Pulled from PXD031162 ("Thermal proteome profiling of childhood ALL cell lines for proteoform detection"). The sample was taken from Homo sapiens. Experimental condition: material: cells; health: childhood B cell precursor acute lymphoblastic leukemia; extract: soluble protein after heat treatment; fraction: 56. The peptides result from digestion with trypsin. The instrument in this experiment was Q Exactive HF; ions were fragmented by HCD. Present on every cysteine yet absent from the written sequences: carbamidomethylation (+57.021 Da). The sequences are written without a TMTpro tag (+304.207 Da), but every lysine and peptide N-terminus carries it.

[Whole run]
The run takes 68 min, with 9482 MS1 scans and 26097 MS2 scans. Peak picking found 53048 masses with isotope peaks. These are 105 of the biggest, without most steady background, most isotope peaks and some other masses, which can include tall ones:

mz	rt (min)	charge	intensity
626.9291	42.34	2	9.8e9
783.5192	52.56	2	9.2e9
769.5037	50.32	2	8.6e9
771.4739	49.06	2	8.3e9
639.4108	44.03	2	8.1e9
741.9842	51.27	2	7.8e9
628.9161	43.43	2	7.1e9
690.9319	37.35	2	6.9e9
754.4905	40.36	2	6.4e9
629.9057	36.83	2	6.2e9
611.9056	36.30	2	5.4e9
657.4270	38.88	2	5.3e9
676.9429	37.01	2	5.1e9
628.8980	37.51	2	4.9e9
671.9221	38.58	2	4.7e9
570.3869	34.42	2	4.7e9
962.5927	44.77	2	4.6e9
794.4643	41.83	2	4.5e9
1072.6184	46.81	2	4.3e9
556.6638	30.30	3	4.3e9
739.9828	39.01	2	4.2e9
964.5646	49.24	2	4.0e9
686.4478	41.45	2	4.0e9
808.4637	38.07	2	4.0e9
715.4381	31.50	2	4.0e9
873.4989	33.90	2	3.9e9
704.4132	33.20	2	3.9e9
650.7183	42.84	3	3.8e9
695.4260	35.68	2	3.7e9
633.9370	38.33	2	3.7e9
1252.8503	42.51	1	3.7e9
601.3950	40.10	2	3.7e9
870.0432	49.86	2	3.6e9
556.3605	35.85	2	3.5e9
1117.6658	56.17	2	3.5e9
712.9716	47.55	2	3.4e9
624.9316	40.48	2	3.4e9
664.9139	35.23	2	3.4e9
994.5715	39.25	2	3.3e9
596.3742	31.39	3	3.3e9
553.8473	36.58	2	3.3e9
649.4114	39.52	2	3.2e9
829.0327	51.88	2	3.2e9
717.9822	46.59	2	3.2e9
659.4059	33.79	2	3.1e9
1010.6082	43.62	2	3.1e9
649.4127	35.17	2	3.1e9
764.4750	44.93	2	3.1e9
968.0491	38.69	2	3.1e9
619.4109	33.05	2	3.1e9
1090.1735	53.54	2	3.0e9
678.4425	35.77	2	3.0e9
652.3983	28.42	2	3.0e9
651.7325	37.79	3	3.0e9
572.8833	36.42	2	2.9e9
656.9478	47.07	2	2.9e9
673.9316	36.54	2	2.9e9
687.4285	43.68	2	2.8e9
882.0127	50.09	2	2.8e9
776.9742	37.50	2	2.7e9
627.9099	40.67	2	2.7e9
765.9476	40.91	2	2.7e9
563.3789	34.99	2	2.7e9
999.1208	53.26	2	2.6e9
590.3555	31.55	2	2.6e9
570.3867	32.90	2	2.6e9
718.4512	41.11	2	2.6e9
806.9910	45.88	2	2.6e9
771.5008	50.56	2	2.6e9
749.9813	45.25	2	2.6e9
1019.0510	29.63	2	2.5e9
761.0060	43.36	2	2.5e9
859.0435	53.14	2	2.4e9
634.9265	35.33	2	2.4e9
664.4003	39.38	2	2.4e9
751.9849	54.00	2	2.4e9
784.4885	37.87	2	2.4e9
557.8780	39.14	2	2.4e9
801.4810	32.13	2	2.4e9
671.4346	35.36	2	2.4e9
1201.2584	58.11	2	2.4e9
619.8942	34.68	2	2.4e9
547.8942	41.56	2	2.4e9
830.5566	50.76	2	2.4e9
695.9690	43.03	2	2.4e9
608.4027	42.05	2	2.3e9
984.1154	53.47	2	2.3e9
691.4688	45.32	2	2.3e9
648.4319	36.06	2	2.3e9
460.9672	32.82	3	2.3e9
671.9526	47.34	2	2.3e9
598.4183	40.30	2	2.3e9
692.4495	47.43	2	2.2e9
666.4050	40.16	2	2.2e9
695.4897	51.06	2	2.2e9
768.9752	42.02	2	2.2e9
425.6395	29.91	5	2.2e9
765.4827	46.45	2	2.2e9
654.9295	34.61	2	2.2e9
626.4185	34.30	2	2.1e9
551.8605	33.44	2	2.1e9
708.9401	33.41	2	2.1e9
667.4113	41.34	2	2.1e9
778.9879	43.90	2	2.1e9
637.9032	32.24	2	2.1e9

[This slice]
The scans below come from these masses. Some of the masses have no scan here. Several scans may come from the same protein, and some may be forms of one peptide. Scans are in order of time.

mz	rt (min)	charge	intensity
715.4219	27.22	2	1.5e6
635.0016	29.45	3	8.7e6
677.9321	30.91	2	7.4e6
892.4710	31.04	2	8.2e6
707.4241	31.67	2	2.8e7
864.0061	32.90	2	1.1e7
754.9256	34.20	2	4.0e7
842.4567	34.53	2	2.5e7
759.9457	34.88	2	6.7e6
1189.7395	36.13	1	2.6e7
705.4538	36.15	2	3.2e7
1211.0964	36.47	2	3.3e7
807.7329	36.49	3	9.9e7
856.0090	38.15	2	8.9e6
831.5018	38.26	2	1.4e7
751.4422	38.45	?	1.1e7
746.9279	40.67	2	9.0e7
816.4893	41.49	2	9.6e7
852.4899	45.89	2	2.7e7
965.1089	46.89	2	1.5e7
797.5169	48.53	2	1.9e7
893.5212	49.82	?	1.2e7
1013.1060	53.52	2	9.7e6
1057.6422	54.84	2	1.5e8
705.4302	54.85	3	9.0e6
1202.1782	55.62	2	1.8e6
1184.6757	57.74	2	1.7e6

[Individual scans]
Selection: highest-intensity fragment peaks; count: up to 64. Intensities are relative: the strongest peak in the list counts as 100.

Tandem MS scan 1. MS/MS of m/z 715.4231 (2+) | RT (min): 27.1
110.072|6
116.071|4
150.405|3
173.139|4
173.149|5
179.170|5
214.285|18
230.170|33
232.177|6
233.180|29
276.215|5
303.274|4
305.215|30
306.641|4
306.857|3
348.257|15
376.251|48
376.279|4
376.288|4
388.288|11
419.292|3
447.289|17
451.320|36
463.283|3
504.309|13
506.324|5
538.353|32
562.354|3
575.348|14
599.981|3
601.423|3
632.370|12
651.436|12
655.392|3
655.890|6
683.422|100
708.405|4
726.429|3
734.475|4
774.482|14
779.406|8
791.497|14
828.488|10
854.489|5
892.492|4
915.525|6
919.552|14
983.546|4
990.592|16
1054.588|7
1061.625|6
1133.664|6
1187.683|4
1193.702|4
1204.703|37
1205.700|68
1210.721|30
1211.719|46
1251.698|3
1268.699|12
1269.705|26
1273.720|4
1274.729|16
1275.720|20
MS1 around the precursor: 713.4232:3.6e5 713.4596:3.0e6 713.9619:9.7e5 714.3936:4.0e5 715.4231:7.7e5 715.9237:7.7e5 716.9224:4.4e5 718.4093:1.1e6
Assignment: AAGAGM(+15.99)ISK
Conf.: secure, 99%
From: 60S ribosomal export protein NMD3 (NMD3, Q96D46)
Annotated peaks:
451.32 y1
538.35 y2
651.44 y3
983.55 y7
1054.59 y8
376.25 b1
447.29 b2
504.31 b3
575.35 b4
632.37 b5
779.41 b6
892.49 b7
734.48 y4-CH4SO
791.50 y5-CH4SO
919.55 y7-CH4SO
990.59 y8-CH4SO
828.49 b7-CH4SO
915.53 b8-CH4SO
348.26 a1
419.29 a2
683.42 parent-CH4SO²⁺
305.22 whole tag

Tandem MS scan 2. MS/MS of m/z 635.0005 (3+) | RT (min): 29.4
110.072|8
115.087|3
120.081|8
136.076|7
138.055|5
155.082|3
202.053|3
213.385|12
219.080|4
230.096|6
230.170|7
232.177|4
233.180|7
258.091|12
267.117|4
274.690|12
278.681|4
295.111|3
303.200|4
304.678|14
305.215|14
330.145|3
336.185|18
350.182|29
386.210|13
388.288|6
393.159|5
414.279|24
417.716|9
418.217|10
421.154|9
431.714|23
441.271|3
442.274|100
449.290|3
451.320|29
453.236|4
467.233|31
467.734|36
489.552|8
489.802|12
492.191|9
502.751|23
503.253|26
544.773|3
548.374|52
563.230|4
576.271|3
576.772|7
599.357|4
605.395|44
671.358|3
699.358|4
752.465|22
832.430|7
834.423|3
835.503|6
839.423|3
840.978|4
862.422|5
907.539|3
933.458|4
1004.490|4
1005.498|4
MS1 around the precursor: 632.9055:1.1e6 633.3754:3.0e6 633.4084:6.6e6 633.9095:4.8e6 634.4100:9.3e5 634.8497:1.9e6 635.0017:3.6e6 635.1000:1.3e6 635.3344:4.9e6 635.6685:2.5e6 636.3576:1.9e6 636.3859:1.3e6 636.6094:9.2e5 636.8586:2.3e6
Assignment: HPCYAAM(+15.99)FGPK
Conf.: secure, 99%
From: Cysteine-rich protein 1 (CRIP1, P50238)
Annotated peaks:
451.32 y1
548.37 y2
274.69 y2²⁺
605.40 y3
303.20 y3²⁺
752.47 y4
442.27 b1
699.36 b3
350.18 b3²⁺
862.42 b4
431.71 b4²⁺
933.46 b5
467.23 b5²⁺
1004.49 b6
502.75 b6²⁺
576.27 b7²⁺
835.50 y5-CH4SO
414.28 a1
671.36 a3
834.42 a4
155.08 int(GP)
219.08 int(AM(+15.99))
230.10 int(PC-CO)
258.09 int(PC)
267.12 int(M(+15.99)F-CO)
295.11 int(M(+15.99)F)
421.15 int(PCY)
492.19 int(PCYA)
563.23 int(PCYAA)
110.07 imm. H
120.08 imm. F
136.08 imm. Y
305.22 whole tag
503.25 b6²⁺ iso1
1005.50 b6 iso1

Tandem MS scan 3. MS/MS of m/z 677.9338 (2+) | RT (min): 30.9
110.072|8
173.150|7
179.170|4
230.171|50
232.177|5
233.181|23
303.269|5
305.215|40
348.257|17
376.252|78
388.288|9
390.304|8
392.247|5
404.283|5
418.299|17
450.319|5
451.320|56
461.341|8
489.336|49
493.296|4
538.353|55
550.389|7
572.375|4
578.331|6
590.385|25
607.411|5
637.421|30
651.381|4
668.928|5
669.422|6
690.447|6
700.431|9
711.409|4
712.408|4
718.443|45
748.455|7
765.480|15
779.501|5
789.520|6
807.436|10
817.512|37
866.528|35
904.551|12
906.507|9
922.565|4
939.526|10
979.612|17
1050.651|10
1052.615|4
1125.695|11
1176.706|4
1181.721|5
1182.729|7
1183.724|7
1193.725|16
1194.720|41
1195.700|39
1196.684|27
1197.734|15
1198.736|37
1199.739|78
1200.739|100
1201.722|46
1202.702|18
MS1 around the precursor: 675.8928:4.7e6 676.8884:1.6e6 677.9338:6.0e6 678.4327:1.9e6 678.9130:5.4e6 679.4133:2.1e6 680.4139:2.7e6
Assignment: AITQVSK
Conf.: uncertain, 50%
Other candidates: ALTQVSK, uncertain, 50%
From: Insulin-like growth factor-binding protein 7 (IGFBP7, Q16270) (or a close relative)
Annotated peaks, taking the likeliest candidate:
451.32 y1
538.35 y2
637.42 y3
765.48 y4
866.53 y5
979.61 y6
376.25 b1
489.34 b2
590.39 b3
718.44 b4
817.51 b5
904.55 b6
748.46 y4-NH3
572.38 b3-H2O
700.43 b4-H2O
348.26 a1
461.34 a2
690.45 a4
789.52 a5
668.93 parent-H2O²⁺
669.42 parent-NH3²⁺
305.22 whole tag

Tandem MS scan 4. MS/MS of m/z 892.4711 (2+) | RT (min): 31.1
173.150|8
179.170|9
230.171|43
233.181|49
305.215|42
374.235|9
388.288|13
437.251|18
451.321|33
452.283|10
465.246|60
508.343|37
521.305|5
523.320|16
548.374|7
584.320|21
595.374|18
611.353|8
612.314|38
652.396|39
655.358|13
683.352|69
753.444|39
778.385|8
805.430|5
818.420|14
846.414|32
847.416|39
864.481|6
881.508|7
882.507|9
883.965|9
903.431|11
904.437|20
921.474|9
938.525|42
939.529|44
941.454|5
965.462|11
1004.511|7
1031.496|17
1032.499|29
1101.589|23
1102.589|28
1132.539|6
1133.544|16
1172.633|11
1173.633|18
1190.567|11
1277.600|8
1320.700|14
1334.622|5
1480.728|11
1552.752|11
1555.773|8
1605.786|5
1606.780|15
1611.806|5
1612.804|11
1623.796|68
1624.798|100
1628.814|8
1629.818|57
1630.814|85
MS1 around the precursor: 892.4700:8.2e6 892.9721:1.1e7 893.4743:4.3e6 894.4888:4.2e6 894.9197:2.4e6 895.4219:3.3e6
Assignment: CFAYGQTGSGK
Conf.: secure, 99%
From: Kinesin-like protein KIF2A (KIF2A, O00139) (or a close relative)
Annotated peaks:
451.32 y1
508.34 y2
595.37 y3
652.40 y4
753.44 y5
881.51 y6
938.53 y7
1101.59 y8
1172.63 y9
465.25 b1
612.31 b2
683.35 b3
846.41 b4
903.43 b5
1031.50 b6
1132.54 b7
864.48 y6-NH3
437.25 a1
584.32 a2
655.36 a3
818.42 a4
883.97 parent-NH3²⁺
305.22 whole tag
939.53 y7 iso1
1102.59 y8 iso1

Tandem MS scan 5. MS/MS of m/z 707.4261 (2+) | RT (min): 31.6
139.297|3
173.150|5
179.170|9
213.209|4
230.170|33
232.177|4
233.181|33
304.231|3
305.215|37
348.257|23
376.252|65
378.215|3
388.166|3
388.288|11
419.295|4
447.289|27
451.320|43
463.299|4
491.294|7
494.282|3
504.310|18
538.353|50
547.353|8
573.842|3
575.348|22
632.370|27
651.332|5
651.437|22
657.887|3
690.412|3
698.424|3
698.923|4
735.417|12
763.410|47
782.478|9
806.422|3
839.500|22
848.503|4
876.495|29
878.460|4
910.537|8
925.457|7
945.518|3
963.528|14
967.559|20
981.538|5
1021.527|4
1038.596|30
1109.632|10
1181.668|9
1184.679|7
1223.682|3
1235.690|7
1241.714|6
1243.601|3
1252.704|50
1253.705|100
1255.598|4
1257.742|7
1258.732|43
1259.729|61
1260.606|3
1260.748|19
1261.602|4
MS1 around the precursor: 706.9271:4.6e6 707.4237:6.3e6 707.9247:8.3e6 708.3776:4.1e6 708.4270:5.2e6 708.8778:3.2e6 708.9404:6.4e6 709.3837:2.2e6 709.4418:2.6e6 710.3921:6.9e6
Relative to scan 1, this peptide measures about 15.99 Da lighter. Recurring here: scan 1's b1, b2, b3, b4, b5, y1, y2 and y3. Moved by the same mass: scan 1's b6 to 763.41, b7 to 876.50, y7 to 967.56, y8 to 1038.60.
Assignment: AAGAGMISK
Conf.: secure, 99%
From: 60S ribosomal export protein NMD3 (NMD3, Q96D46)
Annotated peaks:
451.32 y1
538.35 y2
651.44 y3
782.48 y4
839.50 y5
910.54 y6
967.56 y7
1038.60 y8
376.25 b1
447.29 b2
504.31 b3
575.35 b4
632.37 b5
763.41 b6
876.50 b7
963.53 b8
945.52 b8-H2O
348.26 a1
419.30 a2
547.35 a4
735.42 a6
848.50 a7
698.42 parent-H2O²⁺
305.22 whole tag
698.92 parent-H2O²⁺ iso1

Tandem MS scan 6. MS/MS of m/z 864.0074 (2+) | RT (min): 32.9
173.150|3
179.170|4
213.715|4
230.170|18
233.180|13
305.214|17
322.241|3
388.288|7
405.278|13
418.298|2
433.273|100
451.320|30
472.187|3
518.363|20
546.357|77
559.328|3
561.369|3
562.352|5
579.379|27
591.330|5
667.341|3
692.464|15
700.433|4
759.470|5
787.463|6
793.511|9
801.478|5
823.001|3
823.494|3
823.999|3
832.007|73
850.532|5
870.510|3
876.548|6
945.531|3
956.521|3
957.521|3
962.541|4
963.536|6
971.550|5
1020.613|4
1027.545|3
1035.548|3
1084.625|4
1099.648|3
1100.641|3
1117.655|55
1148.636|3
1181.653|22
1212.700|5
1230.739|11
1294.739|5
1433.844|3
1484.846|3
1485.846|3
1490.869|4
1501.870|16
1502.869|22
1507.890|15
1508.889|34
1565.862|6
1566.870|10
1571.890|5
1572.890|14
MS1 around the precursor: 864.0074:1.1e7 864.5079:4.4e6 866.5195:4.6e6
Assignment: QLPGSM(+15.99)TIQK
Conf.: secure, 99%
From: Tubulin-specific chaperone E (TBCE, Q15813)
Annotated peaks:
451.32 y1
579.38 y2
692.46 y3
793.51 y4
1181.65 y8
591.33 y8²⁺
1294.74 y9
433.27 b1
546.36 b2
700.43 b4
787.46 b5
1035.55 b7
1148.64 b8
561.37 y2-H2O
562.35 y2-NH3
876.55 y5-CH4SO
1117.66 y8-CH4SO
559.33 y8-CH4SO²⁺
1230.74 y9-CH4SO
971.55 b7-CH4SO
1212.70 b9-CH4SO
405.28 a1
518.36 a2
759.47 a5
832.01 parent-CH4SO²⁺
305.21 whole tag

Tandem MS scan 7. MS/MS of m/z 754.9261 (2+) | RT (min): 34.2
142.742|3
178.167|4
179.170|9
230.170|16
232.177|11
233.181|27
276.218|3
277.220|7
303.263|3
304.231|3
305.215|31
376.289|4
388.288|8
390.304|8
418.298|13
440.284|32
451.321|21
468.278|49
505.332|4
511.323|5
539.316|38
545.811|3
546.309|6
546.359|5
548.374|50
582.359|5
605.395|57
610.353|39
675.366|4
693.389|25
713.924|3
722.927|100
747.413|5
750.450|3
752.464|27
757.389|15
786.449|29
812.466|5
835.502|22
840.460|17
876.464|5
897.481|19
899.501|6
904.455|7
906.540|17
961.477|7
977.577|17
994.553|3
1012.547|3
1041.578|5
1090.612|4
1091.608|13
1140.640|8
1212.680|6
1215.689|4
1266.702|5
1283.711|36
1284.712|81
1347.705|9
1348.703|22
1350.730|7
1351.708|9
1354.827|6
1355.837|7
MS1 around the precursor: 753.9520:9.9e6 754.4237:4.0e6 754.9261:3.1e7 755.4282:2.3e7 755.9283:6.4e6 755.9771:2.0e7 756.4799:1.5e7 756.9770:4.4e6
Against scan 2, the neutral mass is about 394.14 Da lighter. Shared peaks include that scan's y1, y2, y3 and y4. Moved by the same mass: scan 2's b4 to 468.28 (b1 here), b5 to 539.32 (b2 here), b6 to 610.35 (b3 here).
Assignment: YAAM(+15.99)FGPK
Conf.: secure, 99%
From: Cysteine-rich protein 1 (CRIP1, P50238)
Annotated peaks:
451.32 y1
548.37 y2
605.40 y3
752.46 y4
899.50 y5
1041.58 y7
468.28 b1
539.32 b2
610.35 b3
757.39 b4
904.46 b5
961.48 b6
835.50 y5-CH4SO
906.54 y6-CH4SO
977.58 y7-CH4SO
693.39 b4-CH4SO
840.46 b5-CH4SO
897.48 b6-CH4SO
440.28 a1
511.32 a2
582.36 a3
876.46 a5
722.93 parent-CH4SO²⁺
305.22 whole tag

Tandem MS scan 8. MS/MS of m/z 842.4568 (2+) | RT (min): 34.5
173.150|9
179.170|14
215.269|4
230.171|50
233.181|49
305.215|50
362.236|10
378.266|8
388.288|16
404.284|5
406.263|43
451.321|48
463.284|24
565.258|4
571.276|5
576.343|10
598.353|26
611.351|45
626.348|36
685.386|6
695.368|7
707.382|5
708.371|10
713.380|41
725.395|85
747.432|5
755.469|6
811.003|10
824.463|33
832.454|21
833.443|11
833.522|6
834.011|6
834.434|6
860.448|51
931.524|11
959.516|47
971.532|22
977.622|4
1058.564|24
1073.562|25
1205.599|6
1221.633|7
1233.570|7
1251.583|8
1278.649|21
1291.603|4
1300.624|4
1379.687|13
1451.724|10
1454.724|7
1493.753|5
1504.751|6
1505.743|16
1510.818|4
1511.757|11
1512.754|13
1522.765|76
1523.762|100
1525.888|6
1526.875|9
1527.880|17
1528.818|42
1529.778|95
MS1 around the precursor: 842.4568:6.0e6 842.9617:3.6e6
Assignment: TGYSFVNCK
Conf.: secure, 99%
From: Elongation factor Ts, mitochondrial (TSFM, P43897)
Annotated peaks:
451.32 y1
611.35 y2
725.40 y3
824.46 y4
971.53 y5
1058.56 y6
1221.63 y7
1278.65 y8
406.26 b1
463.28 b2
626.35 b3
713.38 b4
860.45 b5
959.52 b6
1073.56 b7
707.38 y3-H2O
708.37 y3-NH3
695.37 b4-H2O
378.27 a1
598.35 a3
685.39 a4
832.45 a5
931.52 a6
833.44 parent-H2O²⁺
305.22 whole tag

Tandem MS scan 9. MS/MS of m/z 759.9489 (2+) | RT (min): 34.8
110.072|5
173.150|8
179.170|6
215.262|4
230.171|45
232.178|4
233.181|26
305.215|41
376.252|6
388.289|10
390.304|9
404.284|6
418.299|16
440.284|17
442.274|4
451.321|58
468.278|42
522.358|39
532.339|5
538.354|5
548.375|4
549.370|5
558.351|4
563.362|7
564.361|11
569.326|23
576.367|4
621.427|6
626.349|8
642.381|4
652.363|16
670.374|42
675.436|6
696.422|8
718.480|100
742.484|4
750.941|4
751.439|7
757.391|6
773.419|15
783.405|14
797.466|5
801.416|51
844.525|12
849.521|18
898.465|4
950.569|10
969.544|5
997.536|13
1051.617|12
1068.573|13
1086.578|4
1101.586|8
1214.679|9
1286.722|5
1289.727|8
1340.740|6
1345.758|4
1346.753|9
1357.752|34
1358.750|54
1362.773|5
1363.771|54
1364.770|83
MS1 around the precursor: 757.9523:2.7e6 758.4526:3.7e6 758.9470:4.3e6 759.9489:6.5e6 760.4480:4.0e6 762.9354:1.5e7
Assignment: YTTMPVAK
Conf.: secure, 99%
From: Eukaryotic translation initiation factor 3 subunit L (EIF3L, Q9Y262)
Annotated peaks:
451.32 y1
522.36 y2
621.43 y3
718.48 y4
849.52 y5
950.57 y6
1051.62 y7
468.28 b1
569.33 b2
670.37 b3
801.42 b4
898.47 b5
997.54 b6
1068.57 b7
652.36 b3-H2O
783.41 b4-H2O
440.28 a1
642.38 a3
773.42 a4
969.54 a6
750.94 parent-H2O²⁺
751.44 parent-NH3²⁺
305.22 whole tag

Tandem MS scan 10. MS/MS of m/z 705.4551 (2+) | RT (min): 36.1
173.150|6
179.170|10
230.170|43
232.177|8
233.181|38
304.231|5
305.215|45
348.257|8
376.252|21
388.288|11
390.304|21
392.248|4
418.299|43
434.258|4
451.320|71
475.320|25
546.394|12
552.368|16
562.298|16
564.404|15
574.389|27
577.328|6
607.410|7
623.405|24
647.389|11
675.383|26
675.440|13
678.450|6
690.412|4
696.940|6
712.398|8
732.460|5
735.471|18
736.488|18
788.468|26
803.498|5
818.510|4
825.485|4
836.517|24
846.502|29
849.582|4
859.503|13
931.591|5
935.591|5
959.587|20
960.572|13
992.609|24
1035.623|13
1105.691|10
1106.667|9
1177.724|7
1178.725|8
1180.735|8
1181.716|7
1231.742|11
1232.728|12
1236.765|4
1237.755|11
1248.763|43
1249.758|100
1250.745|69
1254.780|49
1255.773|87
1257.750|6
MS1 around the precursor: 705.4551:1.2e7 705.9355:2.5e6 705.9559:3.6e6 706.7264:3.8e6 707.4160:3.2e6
Assignment: LGVTGNIK
Conf.: secure, 99%
From: Protein kinase C delta type (PRKCD, Q05655)
Annotated peaks:
451.32 y1
564.40 y2
678.45 y3
735.47 y4
836.52 y5
935.59 y6
992.61 y7
418.30 b1
475.32 b2
574.39 b3
675.44 b4
732.46 b5
846.50 b6
959.59 b7
818.51 y5-H2O
390.30 a1
546.39 a3
931.59 a7
696.94 parent-NH3²⁺
305.22 whole tag

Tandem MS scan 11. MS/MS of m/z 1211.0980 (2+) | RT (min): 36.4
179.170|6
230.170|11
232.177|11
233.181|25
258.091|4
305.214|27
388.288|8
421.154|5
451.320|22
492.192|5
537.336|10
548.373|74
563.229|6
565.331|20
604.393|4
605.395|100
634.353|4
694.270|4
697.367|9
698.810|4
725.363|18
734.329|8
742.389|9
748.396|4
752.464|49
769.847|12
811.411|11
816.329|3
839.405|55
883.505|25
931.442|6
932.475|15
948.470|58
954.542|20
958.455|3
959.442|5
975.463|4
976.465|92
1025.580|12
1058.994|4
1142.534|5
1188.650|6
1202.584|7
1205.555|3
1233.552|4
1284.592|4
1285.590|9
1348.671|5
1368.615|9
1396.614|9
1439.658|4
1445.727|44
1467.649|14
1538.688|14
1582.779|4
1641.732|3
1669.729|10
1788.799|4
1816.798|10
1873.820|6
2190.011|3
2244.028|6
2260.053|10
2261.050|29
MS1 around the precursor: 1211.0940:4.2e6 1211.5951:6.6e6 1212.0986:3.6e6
Relative to scan 2, the neutral mass is about 518.20 Da heavier. The peaks in common include scan 2's y1, y2, y3 and y4.
Assignment: PYCNHPCYAAMFGPK
Conf.: secure, 99%
From: Cysteine-rich protein 1 (CRIP1, P50238)
Annotated peaks:
451.32 y1
548.37 y2
605.40 y3
752.46 y4
883.51 y5
954.54 y6
1025.58 y7
1188.65 y8
1348.67 y9
1445.73 y10
1582.78 y11
565.33 b2
725.36 b3
839.41 b4
976.47 b5
1233.55 b7
1396.61 b8
698.81 b8²⁺
1467.65 b9
734.33 b9²⁺
1538.69 b10
769.85 b10²⁺
1669.73 b11
1816.80 b12
1873.82 b13
958.46 b5-H2O
959.44 b5-NH3
537.34 a2
697.37 a3
811.41 a4
948.47 a5
1205.56 a7
1368.62 a8
1439.66 a9
1641.73 a11
1788.80 a12
1202.58 parent-NH3²⁺
258.09 int(PC)
421.15 int(PCY)
492.19 int(PCYA)
563.23 int(PCYAA)
694.27 int(PCYAAM)
305.21 whole tag

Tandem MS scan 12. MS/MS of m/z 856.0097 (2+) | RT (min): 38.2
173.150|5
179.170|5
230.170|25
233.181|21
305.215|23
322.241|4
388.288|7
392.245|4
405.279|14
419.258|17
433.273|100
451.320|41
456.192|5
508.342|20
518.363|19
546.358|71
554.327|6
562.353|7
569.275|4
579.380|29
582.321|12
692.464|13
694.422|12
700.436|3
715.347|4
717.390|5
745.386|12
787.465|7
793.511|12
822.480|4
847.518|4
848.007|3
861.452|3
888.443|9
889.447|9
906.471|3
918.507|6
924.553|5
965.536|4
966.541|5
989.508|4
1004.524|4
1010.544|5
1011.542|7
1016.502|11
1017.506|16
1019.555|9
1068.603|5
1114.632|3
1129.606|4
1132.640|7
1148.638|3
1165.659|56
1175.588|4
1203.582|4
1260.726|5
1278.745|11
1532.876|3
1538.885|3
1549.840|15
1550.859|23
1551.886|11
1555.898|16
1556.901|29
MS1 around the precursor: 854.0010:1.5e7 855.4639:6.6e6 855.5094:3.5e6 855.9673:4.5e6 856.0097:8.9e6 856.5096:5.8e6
Against scan 6, this peptide measures about 16.00 Da lighter. Shared peaks include scan 6's b1, b2, b4, b5, y1, y2, y3 and y4. Moved by the same mass: that scan's b7 to 1019.56, b8 to 1132.64, y8 to 1165.66, y9 to 1278.75.
Assignment: QLPGSMTIQK
Conf.: secure, 99%
From: Tubulin-specific chaperone E (TBCE, Q15813)
Annotated peaks:
451.32 y1
579.38 y2
692.46 y3
793.51 y4
924.55 y5
1068.60 y7
1165.66 y8
1278.75 y9
433.27 b1
546.36 b2
700.44 b4
787.47 b5
918.51 b6
1019.56 b7
1132.64 b8
562.35 y2-NH3
1148.64 y8-NH3
1260.73 y9-H2O
1114.63 b8-H2O
405.28 a1
518.36 a2
305.22 whole tag

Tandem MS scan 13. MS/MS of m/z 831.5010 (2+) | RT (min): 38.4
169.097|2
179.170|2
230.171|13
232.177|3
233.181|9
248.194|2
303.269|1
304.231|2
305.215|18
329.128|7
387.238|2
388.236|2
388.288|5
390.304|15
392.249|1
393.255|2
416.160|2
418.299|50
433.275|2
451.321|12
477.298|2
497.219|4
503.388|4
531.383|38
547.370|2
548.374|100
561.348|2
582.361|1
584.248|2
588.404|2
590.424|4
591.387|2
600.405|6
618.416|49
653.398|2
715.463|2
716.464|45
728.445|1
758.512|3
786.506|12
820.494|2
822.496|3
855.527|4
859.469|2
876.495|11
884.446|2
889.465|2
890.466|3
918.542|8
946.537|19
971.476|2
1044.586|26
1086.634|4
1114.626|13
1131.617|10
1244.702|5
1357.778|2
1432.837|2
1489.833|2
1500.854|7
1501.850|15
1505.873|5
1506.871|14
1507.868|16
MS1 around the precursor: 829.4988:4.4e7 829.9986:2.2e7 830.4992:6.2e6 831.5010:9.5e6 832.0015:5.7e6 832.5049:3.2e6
Assignment: LLSPACPAPK
Conf.: secure, 99%
From: Serine/threonine-protein phosphatase 6 regulatory subunit 2 (PPP6R2, O75170)
Annotated peaks:
451.32 y1
548.37 y2
716.46 y4
876.50 y5
1044.59 y7
1131.62 y8
1244.70 y9
418.30 b1
531.38 b2
618.42 b3
715.46 b4
786.51 b5
946.54 b6
1114.63 b8
859.47 y5-NH3
600.41 b3-H2O
390.30 a1
503.39 a2
590.42 a3
758.51 a5
918.54 a6
1086.63 a8
822.50 parent-H2O²⁺
169.10 int(PA)
329.13 int(PAC)
416.16 int(SPAC)
497.22 int(PACPA)
305.22 whole tag

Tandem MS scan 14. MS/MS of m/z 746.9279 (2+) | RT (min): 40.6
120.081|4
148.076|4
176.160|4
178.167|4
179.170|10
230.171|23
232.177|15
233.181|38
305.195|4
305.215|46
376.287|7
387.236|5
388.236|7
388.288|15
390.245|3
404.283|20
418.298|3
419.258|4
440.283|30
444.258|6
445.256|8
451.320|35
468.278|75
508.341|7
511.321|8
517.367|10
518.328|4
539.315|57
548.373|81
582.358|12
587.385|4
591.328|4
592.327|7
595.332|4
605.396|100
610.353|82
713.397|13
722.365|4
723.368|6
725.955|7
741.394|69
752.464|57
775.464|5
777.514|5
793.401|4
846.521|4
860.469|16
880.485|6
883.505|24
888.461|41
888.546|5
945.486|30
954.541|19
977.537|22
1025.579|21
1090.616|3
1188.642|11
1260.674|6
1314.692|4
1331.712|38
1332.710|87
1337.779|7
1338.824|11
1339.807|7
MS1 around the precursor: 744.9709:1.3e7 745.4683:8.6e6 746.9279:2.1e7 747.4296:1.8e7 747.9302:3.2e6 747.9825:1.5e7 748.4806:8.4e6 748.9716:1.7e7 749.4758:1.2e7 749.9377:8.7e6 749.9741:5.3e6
Against scan 7, the neutral mass is about 16.00 Da lighter. The peaks in common include that scan's b1, b2, b3, y1, y2, y3 and y4. Moved by the same mass: that scan's b4 to 741.39, b5 to 888.46, b6 to 945.49, y5 to 883.51, y7 to 1025.58.
Assignment: YAAMFGPK
Conf.: secure, 99%
From: Cysteine-rich protein 1 (CRIP1, P50238)
Annotated peaks:
451.32 y1
548.37 y2
605.40 y3
752.46 y4
883.51 y5
954.54 y6
1025.58 y7
468.28 b1
539.32 b2
610.35 b3
741.39 b4
888.46 b5
945.49 b6
587.39 y3-H2O
440.28 a1
511.32 a2
582.36 a3
713.40 a4
860.47 a5
120.08 imm. F
305.22 whole tag

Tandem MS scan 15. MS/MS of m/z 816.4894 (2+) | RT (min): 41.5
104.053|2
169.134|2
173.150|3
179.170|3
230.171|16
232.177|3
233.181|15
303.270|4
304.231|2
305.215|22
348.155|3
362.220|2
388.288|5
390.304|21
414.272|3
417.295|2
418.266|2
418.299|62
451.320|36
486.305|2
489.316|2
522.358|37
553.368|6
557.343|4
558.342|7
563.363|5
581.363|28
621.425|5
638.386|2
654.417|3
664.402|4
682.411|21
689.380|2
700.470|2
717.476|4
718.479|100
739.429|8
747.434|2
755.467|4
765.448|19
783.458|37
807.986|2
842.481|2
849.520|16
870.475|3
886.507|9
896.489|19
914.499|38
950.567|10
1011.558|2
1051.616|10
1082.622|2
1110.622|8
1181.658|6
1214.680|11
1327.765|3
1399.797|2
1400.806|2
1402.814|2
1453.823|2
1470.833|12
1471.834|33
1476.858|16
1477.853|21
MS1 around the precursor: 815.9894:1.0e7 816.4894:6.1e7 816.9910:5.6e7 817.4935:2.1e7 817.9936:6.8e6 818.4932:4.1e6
Against scan 9, this peptide measures about 113.08 Da heavier. Shared peaks include scan 9's y1, y2, y3, y4, y5, y6 and y7. Shifted by that mass: scan 9's b1 to 581.36 (b2 here), b2 to 682.41 (b3 here), b3 to 783.46 (b4 here), b4 to 914.50 (b5 here), b5 to 1011.56 (b6 here).
Assignment: LYTTMPVAK
Conf.: secure, 99%
From: Eukaryotic translation initiation factor 3 subunit L (EIF3L, Q9Y262)
Annotated peaks:
451.32 y1
522.36 y2
621.43 y3
718.48 y4
849.52 y5
950.57 y6
1051.62 y7
1214.68 y8
418.30 b1
581.36 b2
682.41 b3
783.46 b4
914.50 b5
1011.56 b6
1110.62 b7
1181.66 b8
700.47 y4-H2O
664.40 b3-H2O
765.45 b4-H2O
896.49 b5-H2O
390.30 a1
553.37 a2
654.42 a3
755.47 a4
886.51 a5
1082.62 a7
104.05 imm. M
305.22 whole tag

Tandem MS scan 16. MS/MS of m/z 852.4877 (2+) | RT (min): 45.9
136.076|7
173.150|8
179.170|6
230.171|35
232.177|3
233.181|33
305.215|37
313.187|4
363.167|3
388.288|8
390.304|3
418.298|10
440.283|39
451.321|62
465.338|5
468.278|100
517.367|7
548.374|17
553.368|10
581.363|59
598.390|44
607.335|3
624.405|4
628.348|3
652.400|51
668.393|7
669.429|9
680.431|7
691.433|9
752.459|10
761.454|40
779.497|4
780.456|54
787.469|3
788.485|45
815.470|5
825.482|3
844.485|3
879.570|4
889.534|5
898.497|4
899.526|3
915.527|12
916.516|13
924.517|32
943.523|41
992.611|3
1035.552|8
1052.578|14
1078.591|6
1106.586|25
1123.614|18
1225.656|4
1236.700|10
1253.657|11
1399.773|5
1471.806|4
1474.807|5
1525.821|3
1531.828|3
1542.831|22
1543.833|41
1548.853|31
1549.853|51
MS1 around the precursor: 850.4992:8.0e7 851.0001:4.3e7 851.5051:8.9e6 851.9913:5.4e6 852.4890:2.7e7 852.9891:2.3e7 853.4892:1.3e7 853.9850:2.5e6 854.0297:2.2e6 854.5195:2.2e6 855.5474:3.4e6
Assignment: YLAQYYFK
Conf.: secure, 99%
From: Cell division cycle protein 23 homolog (CDC23, Q9UJX2)
Annotated peaks:
451.32 y1
598.39 y2
761.45 y3
924.52 y4
1052.58 y5
1123.61 y6
1236.70 y7
468.28 b1
581.36 b2
652.40 b3
780.46 b4
943.52 b5
1106.59 b6
1253.66 b7
1035.55 y5-NH3
440.28 a1
553.37 a2
624.41 a3
752.46 a4
915.53 a5
1078.59 a6
1225.66 a7
313.19 int(LAQ)
363.17 int(AQY)
136.08 imm. Y
305.22 whole tag

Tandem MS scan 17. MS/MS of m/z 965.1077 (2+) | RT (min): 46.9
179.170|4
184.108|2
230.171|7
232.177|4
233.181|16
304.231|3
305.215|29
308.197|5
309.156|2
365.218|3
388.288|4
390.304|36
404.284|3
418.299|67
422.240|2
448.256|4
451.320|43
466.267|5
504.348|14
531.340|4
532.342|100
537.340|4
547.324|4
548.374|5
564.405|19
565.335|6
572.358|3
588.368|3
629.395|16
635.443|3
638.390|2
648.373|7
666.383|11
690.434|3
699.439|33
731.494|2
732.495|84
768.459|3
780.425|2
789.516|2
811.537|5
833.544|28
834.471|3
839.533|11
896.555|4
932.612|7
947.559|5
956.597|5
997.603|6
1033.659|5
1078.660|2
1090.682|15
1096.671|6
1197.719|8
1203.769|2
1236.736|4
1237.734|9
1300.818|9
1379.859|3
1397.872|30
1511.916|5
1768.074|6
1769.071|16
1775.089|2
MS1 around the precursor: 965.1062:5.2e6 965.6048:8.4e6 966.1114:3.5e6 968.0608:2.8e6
Assignment: INPPIGTVTPALK
Conf.: secure, 99%
From: Polymerase delta-interacting protein 3 (POLDIP3, Q9BY77)
Annotated peaks:
451.32 y1
564.41 y2
635.44 y3
732.50 y4
833.54 y5
932.61 y6
1033.66 y7
1090.68 y8
1203.77 y9
1300.82 y10
1397.87 y11
699.44 y11²⁺
1511.92 y12
418.30 b1
532.34 b2
629.40 b3
839.53 b5
896.56 b6
997.60 b7
1096.67 b8
1197.72 b9
1379.86 y11-H2O
690.43 y11-H2O²⁺
1078.66 b8-H2O
390.30 a1
504.35 a2
811.54 a5
956.60 parent-NH3²⁺
308.20 int(PPI)
309.16 int(NPP)
365.22 int(PPIG)
422.24 int(NPPI)
466.27 int(PPIGT)
565.34 int(PPIGTV)
305.22 whole tag

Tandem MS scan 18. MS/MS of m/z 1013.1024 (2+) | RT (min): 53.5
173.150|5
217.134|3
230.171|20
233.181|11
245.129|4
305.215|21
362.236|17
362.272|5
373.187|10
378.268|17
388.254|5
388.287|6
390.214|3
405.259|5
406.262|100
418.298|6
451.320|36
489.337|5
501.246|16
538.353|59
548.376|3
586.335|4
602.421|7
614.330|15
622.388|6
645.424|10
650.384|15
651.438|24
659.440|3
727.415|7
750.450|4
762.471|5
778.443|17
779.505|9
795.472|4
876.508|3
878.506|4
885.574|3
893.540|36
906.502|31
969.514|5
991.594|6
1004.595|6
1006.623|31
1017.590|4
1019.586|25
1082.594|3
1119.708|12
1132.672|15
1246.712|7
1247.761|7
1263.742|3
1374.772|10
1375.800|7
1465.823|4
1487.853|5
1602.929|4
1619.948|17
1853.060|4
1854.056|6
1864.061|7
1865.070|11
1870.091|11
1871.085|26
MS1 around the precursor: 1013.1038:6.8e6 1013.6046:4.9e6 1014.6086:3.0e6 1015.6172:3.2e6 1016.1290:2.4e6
Assignment: TPFQQIINQISK
Conf.: secure, 99%
From: Dual specificity protein kinase TTK (TTK, P33981)
Annotated peaks:
451.32 y1
538.35 y2
651.44 y3
893.54 y5
1006.62 y6
1119.71 y7
1247.76 y8
1619.95 y11
406.26 b1
650.38 b3
778.44 b4
906.50 b5
1019.59 b6
1132.67 b7
1246.71 b8
1374.77 b9
1487.85 b10
762.47 y4-NH3
876.51 y5-NH3
1602.93 y11-NH3
378.27 a1
622.39 a3
750.45 a4
878.51 a5
991.59 a6
1004.60 parent-NH3²⁺
217.13 int(PF-CO)
245.13 int(PF)
373.19 int(PFQ)
501.25 int(PFQQ)
614.33 int(PFQQI)
727.42 int(PFQQII)
305.22 whole tag

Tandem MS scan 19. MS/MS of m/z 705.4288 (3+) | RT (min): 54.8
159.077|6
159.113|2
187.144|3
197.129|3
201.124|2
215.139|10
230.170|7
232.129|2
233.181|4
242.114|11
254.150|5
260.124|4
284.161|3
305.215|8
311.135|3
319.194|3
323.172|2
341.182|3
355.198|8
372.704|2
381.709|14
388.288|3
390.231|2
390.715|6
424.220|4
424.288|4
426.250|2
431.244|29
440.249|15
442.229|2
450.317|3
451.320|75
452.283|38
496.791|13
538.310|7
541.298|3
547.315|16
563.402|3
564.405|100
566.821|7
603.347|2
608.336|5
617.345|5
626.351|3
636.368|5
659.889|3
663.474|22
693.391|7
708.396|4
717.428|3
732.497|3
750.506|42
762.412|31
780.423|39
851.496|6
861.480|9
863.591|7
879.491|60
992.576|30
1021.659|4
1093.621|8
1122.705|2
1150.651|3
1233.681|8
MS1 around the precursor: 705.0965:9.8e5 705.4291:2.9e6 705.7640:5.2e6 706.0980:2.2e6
Assignment: FPSGSVLTGTLSVLK
Conf.: secure, 99%
From: Tubulin-specific chaperone E (TBCE, Q15813)
Annotated peaks:
451.32 y1
564.41 y2
663.47 y3
750.51 y4
863.59 y5
1021.66 y7
1122.71 y8
452.28 b1
636.37 b3
693.39 b4
780.42 b5
879.49 b6
992.58 b7
1093.62 b8
1150.65 b9
732.50 y4-H2O
762.41 b5-H2O
861.48 b6-H2O
1233.68 b10-H2O
424.29 a1
851.50 a6
159.08 int(TG)
187.14 int(LT-CO)
197.13 int(LT-H2O)
201.12 int(LS)
215.14 int(LT)
242.11 int(PSG)
260.12 int(TGT)
541.30 int(PSGSVL)
305.22 whole tag

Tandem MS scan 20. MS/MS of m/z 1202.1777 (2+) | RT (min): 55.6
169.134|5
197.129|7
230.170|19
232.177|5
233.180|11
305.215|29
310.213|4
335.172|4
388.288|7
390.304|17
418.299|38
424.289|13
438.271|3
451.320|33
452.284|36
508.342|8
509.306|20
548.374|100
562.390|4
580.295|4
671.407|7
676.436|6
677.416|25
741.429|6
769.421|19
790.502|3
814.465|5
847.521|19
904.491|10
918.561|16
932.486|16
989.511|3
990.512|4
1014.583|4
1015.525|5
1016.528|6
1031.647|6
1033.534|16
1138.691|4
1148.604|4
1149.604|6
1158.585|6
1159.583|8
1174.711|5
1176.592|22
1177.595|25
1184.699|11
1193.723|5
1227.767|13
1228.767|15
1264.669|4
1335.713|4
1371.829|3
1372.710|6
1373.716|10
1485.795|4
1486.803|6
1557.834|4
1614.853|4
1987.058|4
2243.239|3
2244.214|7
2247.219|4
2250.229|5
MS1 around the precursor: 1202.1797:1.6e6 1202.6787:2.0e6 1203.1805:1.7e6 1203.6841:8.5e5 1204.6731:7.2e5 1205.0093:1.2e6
Assignment: no reliable match

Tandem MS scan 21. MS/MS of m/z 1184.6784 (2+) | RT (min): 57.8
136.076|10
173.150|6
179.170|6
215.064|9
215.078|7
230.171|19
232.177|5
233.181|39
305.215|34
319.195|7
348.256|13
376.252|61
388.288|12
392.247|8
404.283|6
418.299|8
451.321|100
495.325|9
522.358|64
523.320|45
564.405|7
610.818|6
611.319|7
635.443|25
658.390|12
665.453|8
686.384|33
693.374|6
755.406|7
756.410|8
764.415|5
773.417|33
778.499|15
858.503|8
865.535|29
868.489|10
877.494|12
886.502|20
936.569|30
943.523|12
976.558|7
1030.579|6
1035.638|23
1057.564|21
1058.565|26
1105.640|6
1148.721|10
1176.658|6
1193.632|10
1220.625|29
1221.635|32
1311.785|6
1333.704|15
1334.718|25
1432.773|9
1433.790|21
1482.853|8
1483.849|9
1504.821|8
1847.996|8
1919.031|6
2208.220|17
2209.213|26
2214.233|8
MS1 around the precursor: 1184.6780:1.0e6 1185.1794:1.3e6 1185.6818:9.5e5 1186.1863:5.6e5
Assignment: AFYSLGNYIVASE(+14.02)IAK
Conf.: probable, 90%
From: UMP-CMP kinase 2, mitochondrial (CMPK2, Q5EBM0)
Annotated peaks:
451.32 y1
522.36 y2
635.44 y3
778.50 y4
865.54 y5
936.57 y6
1035.64 y7
1148.72 y8
1311.79 y9
1482.85 y11
376.25 b1
523.32 b2
686.38 b3
773.42 b4
886.50 b5
943.52 b6
1057.56 b7
1220.63 b8
1333.70 b9
1432.77 b10
755.41 b4-H2O
868.49 b5-H2O
348.26 a1
495.33 a2
658.39 a3
858.50 a5
136.08 imm. Y
305.22 whole tag
1058.57 b7 iso1
1221.64 b8 iso1
1483.85 y11 iso1

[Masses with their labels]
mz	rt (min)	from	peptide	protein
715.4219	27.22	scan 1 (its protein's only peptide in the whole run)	AAGAGM(+15.99)ISK	NMD3 (rests on one peptide)
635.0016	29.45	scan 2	HPCYAAM(+15.99)FGPK	CRIP1
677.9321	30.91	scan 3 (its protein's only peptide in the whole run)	AITQVSK (I or L uncertain)	IGFBP7 (or a close relative) (rests on one peptide)
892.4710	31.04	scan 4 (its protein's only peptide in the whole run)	CFAYGQTGSGK	KIF2A (or a close relative) (rests on one peptide)
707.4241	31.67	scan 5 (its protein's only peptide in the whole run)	AAGAGMISK	NMD3 (rests on one peptide)
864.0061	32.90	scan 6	QLPGSM(+15.99)TIQK	TBCE
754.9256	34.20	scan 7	YAAM(+15.99)FGPK	CRIP1
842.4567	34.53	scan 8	TGYSFVNCK	TSFM
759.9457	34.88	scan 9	YTTMPVAK	EIF3L
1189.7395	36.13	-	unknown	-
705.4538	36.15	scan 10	LGVTGNIK	PRKCD
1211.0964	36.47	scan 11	PYCNHPCYAAMFGPK	CRIP1
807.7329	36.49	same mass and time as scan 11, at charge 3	PYCNHPCYAAMFGPK	CRIP1
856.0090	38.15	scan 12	QLPGSMTIQK	TBCE
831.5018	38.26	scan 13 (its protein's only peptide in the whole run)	LLSPACPAPK	PPP6R2 (rests on one peptide)
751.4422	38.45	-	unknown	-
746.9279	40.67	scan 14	YAAMFGPK	CRIP1
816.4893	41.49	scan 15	LYTTMPVAK	EIF3L
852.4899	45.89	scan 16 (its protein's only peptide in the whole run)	YLAQYYFK	CDC23 (rests on one peptide)
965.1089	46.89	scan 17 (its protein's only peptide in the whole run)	INPPIGTVTPALK	POLDIP3 (rests on one peptide)
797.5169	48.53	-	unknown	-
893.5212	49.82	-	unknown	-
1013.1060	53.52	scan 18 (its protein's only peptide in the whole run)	TPFQQIINQISK	TTK (rests on one peptide)
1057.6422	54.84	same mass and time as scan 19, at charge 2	FPSGSVLTGTLSVLK	TBCE
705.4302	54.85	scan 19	FPSGSVLTGTLSVLK	TBCE
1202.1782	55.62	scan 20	unknown	-
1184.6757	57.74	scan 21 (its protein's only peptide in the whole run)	AFYSLGNYIVASE(+14.02)IAK	CMPK2 (rests on one peptide)

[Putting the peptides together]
- Scans 2, 7, 11 and 14: 3 peptides of Cysteine-rich protein 1 (CRIP1, P50238). These scans cover residues 50-64 of its 77 residues.
- Scans 6, 12 and 19: 2 peptides of Tubulin-specific chaperone E (TBCE, Q15813). These scans cover residues 193-207 and 464-473 of its 527 residues.
- Scans 9 and 15: 2 peptides of Eukaryotic translation initiation factor 3 subunit L (EIF3L, Q9Y262). These scans cover residues 466-474 of its 564 residues.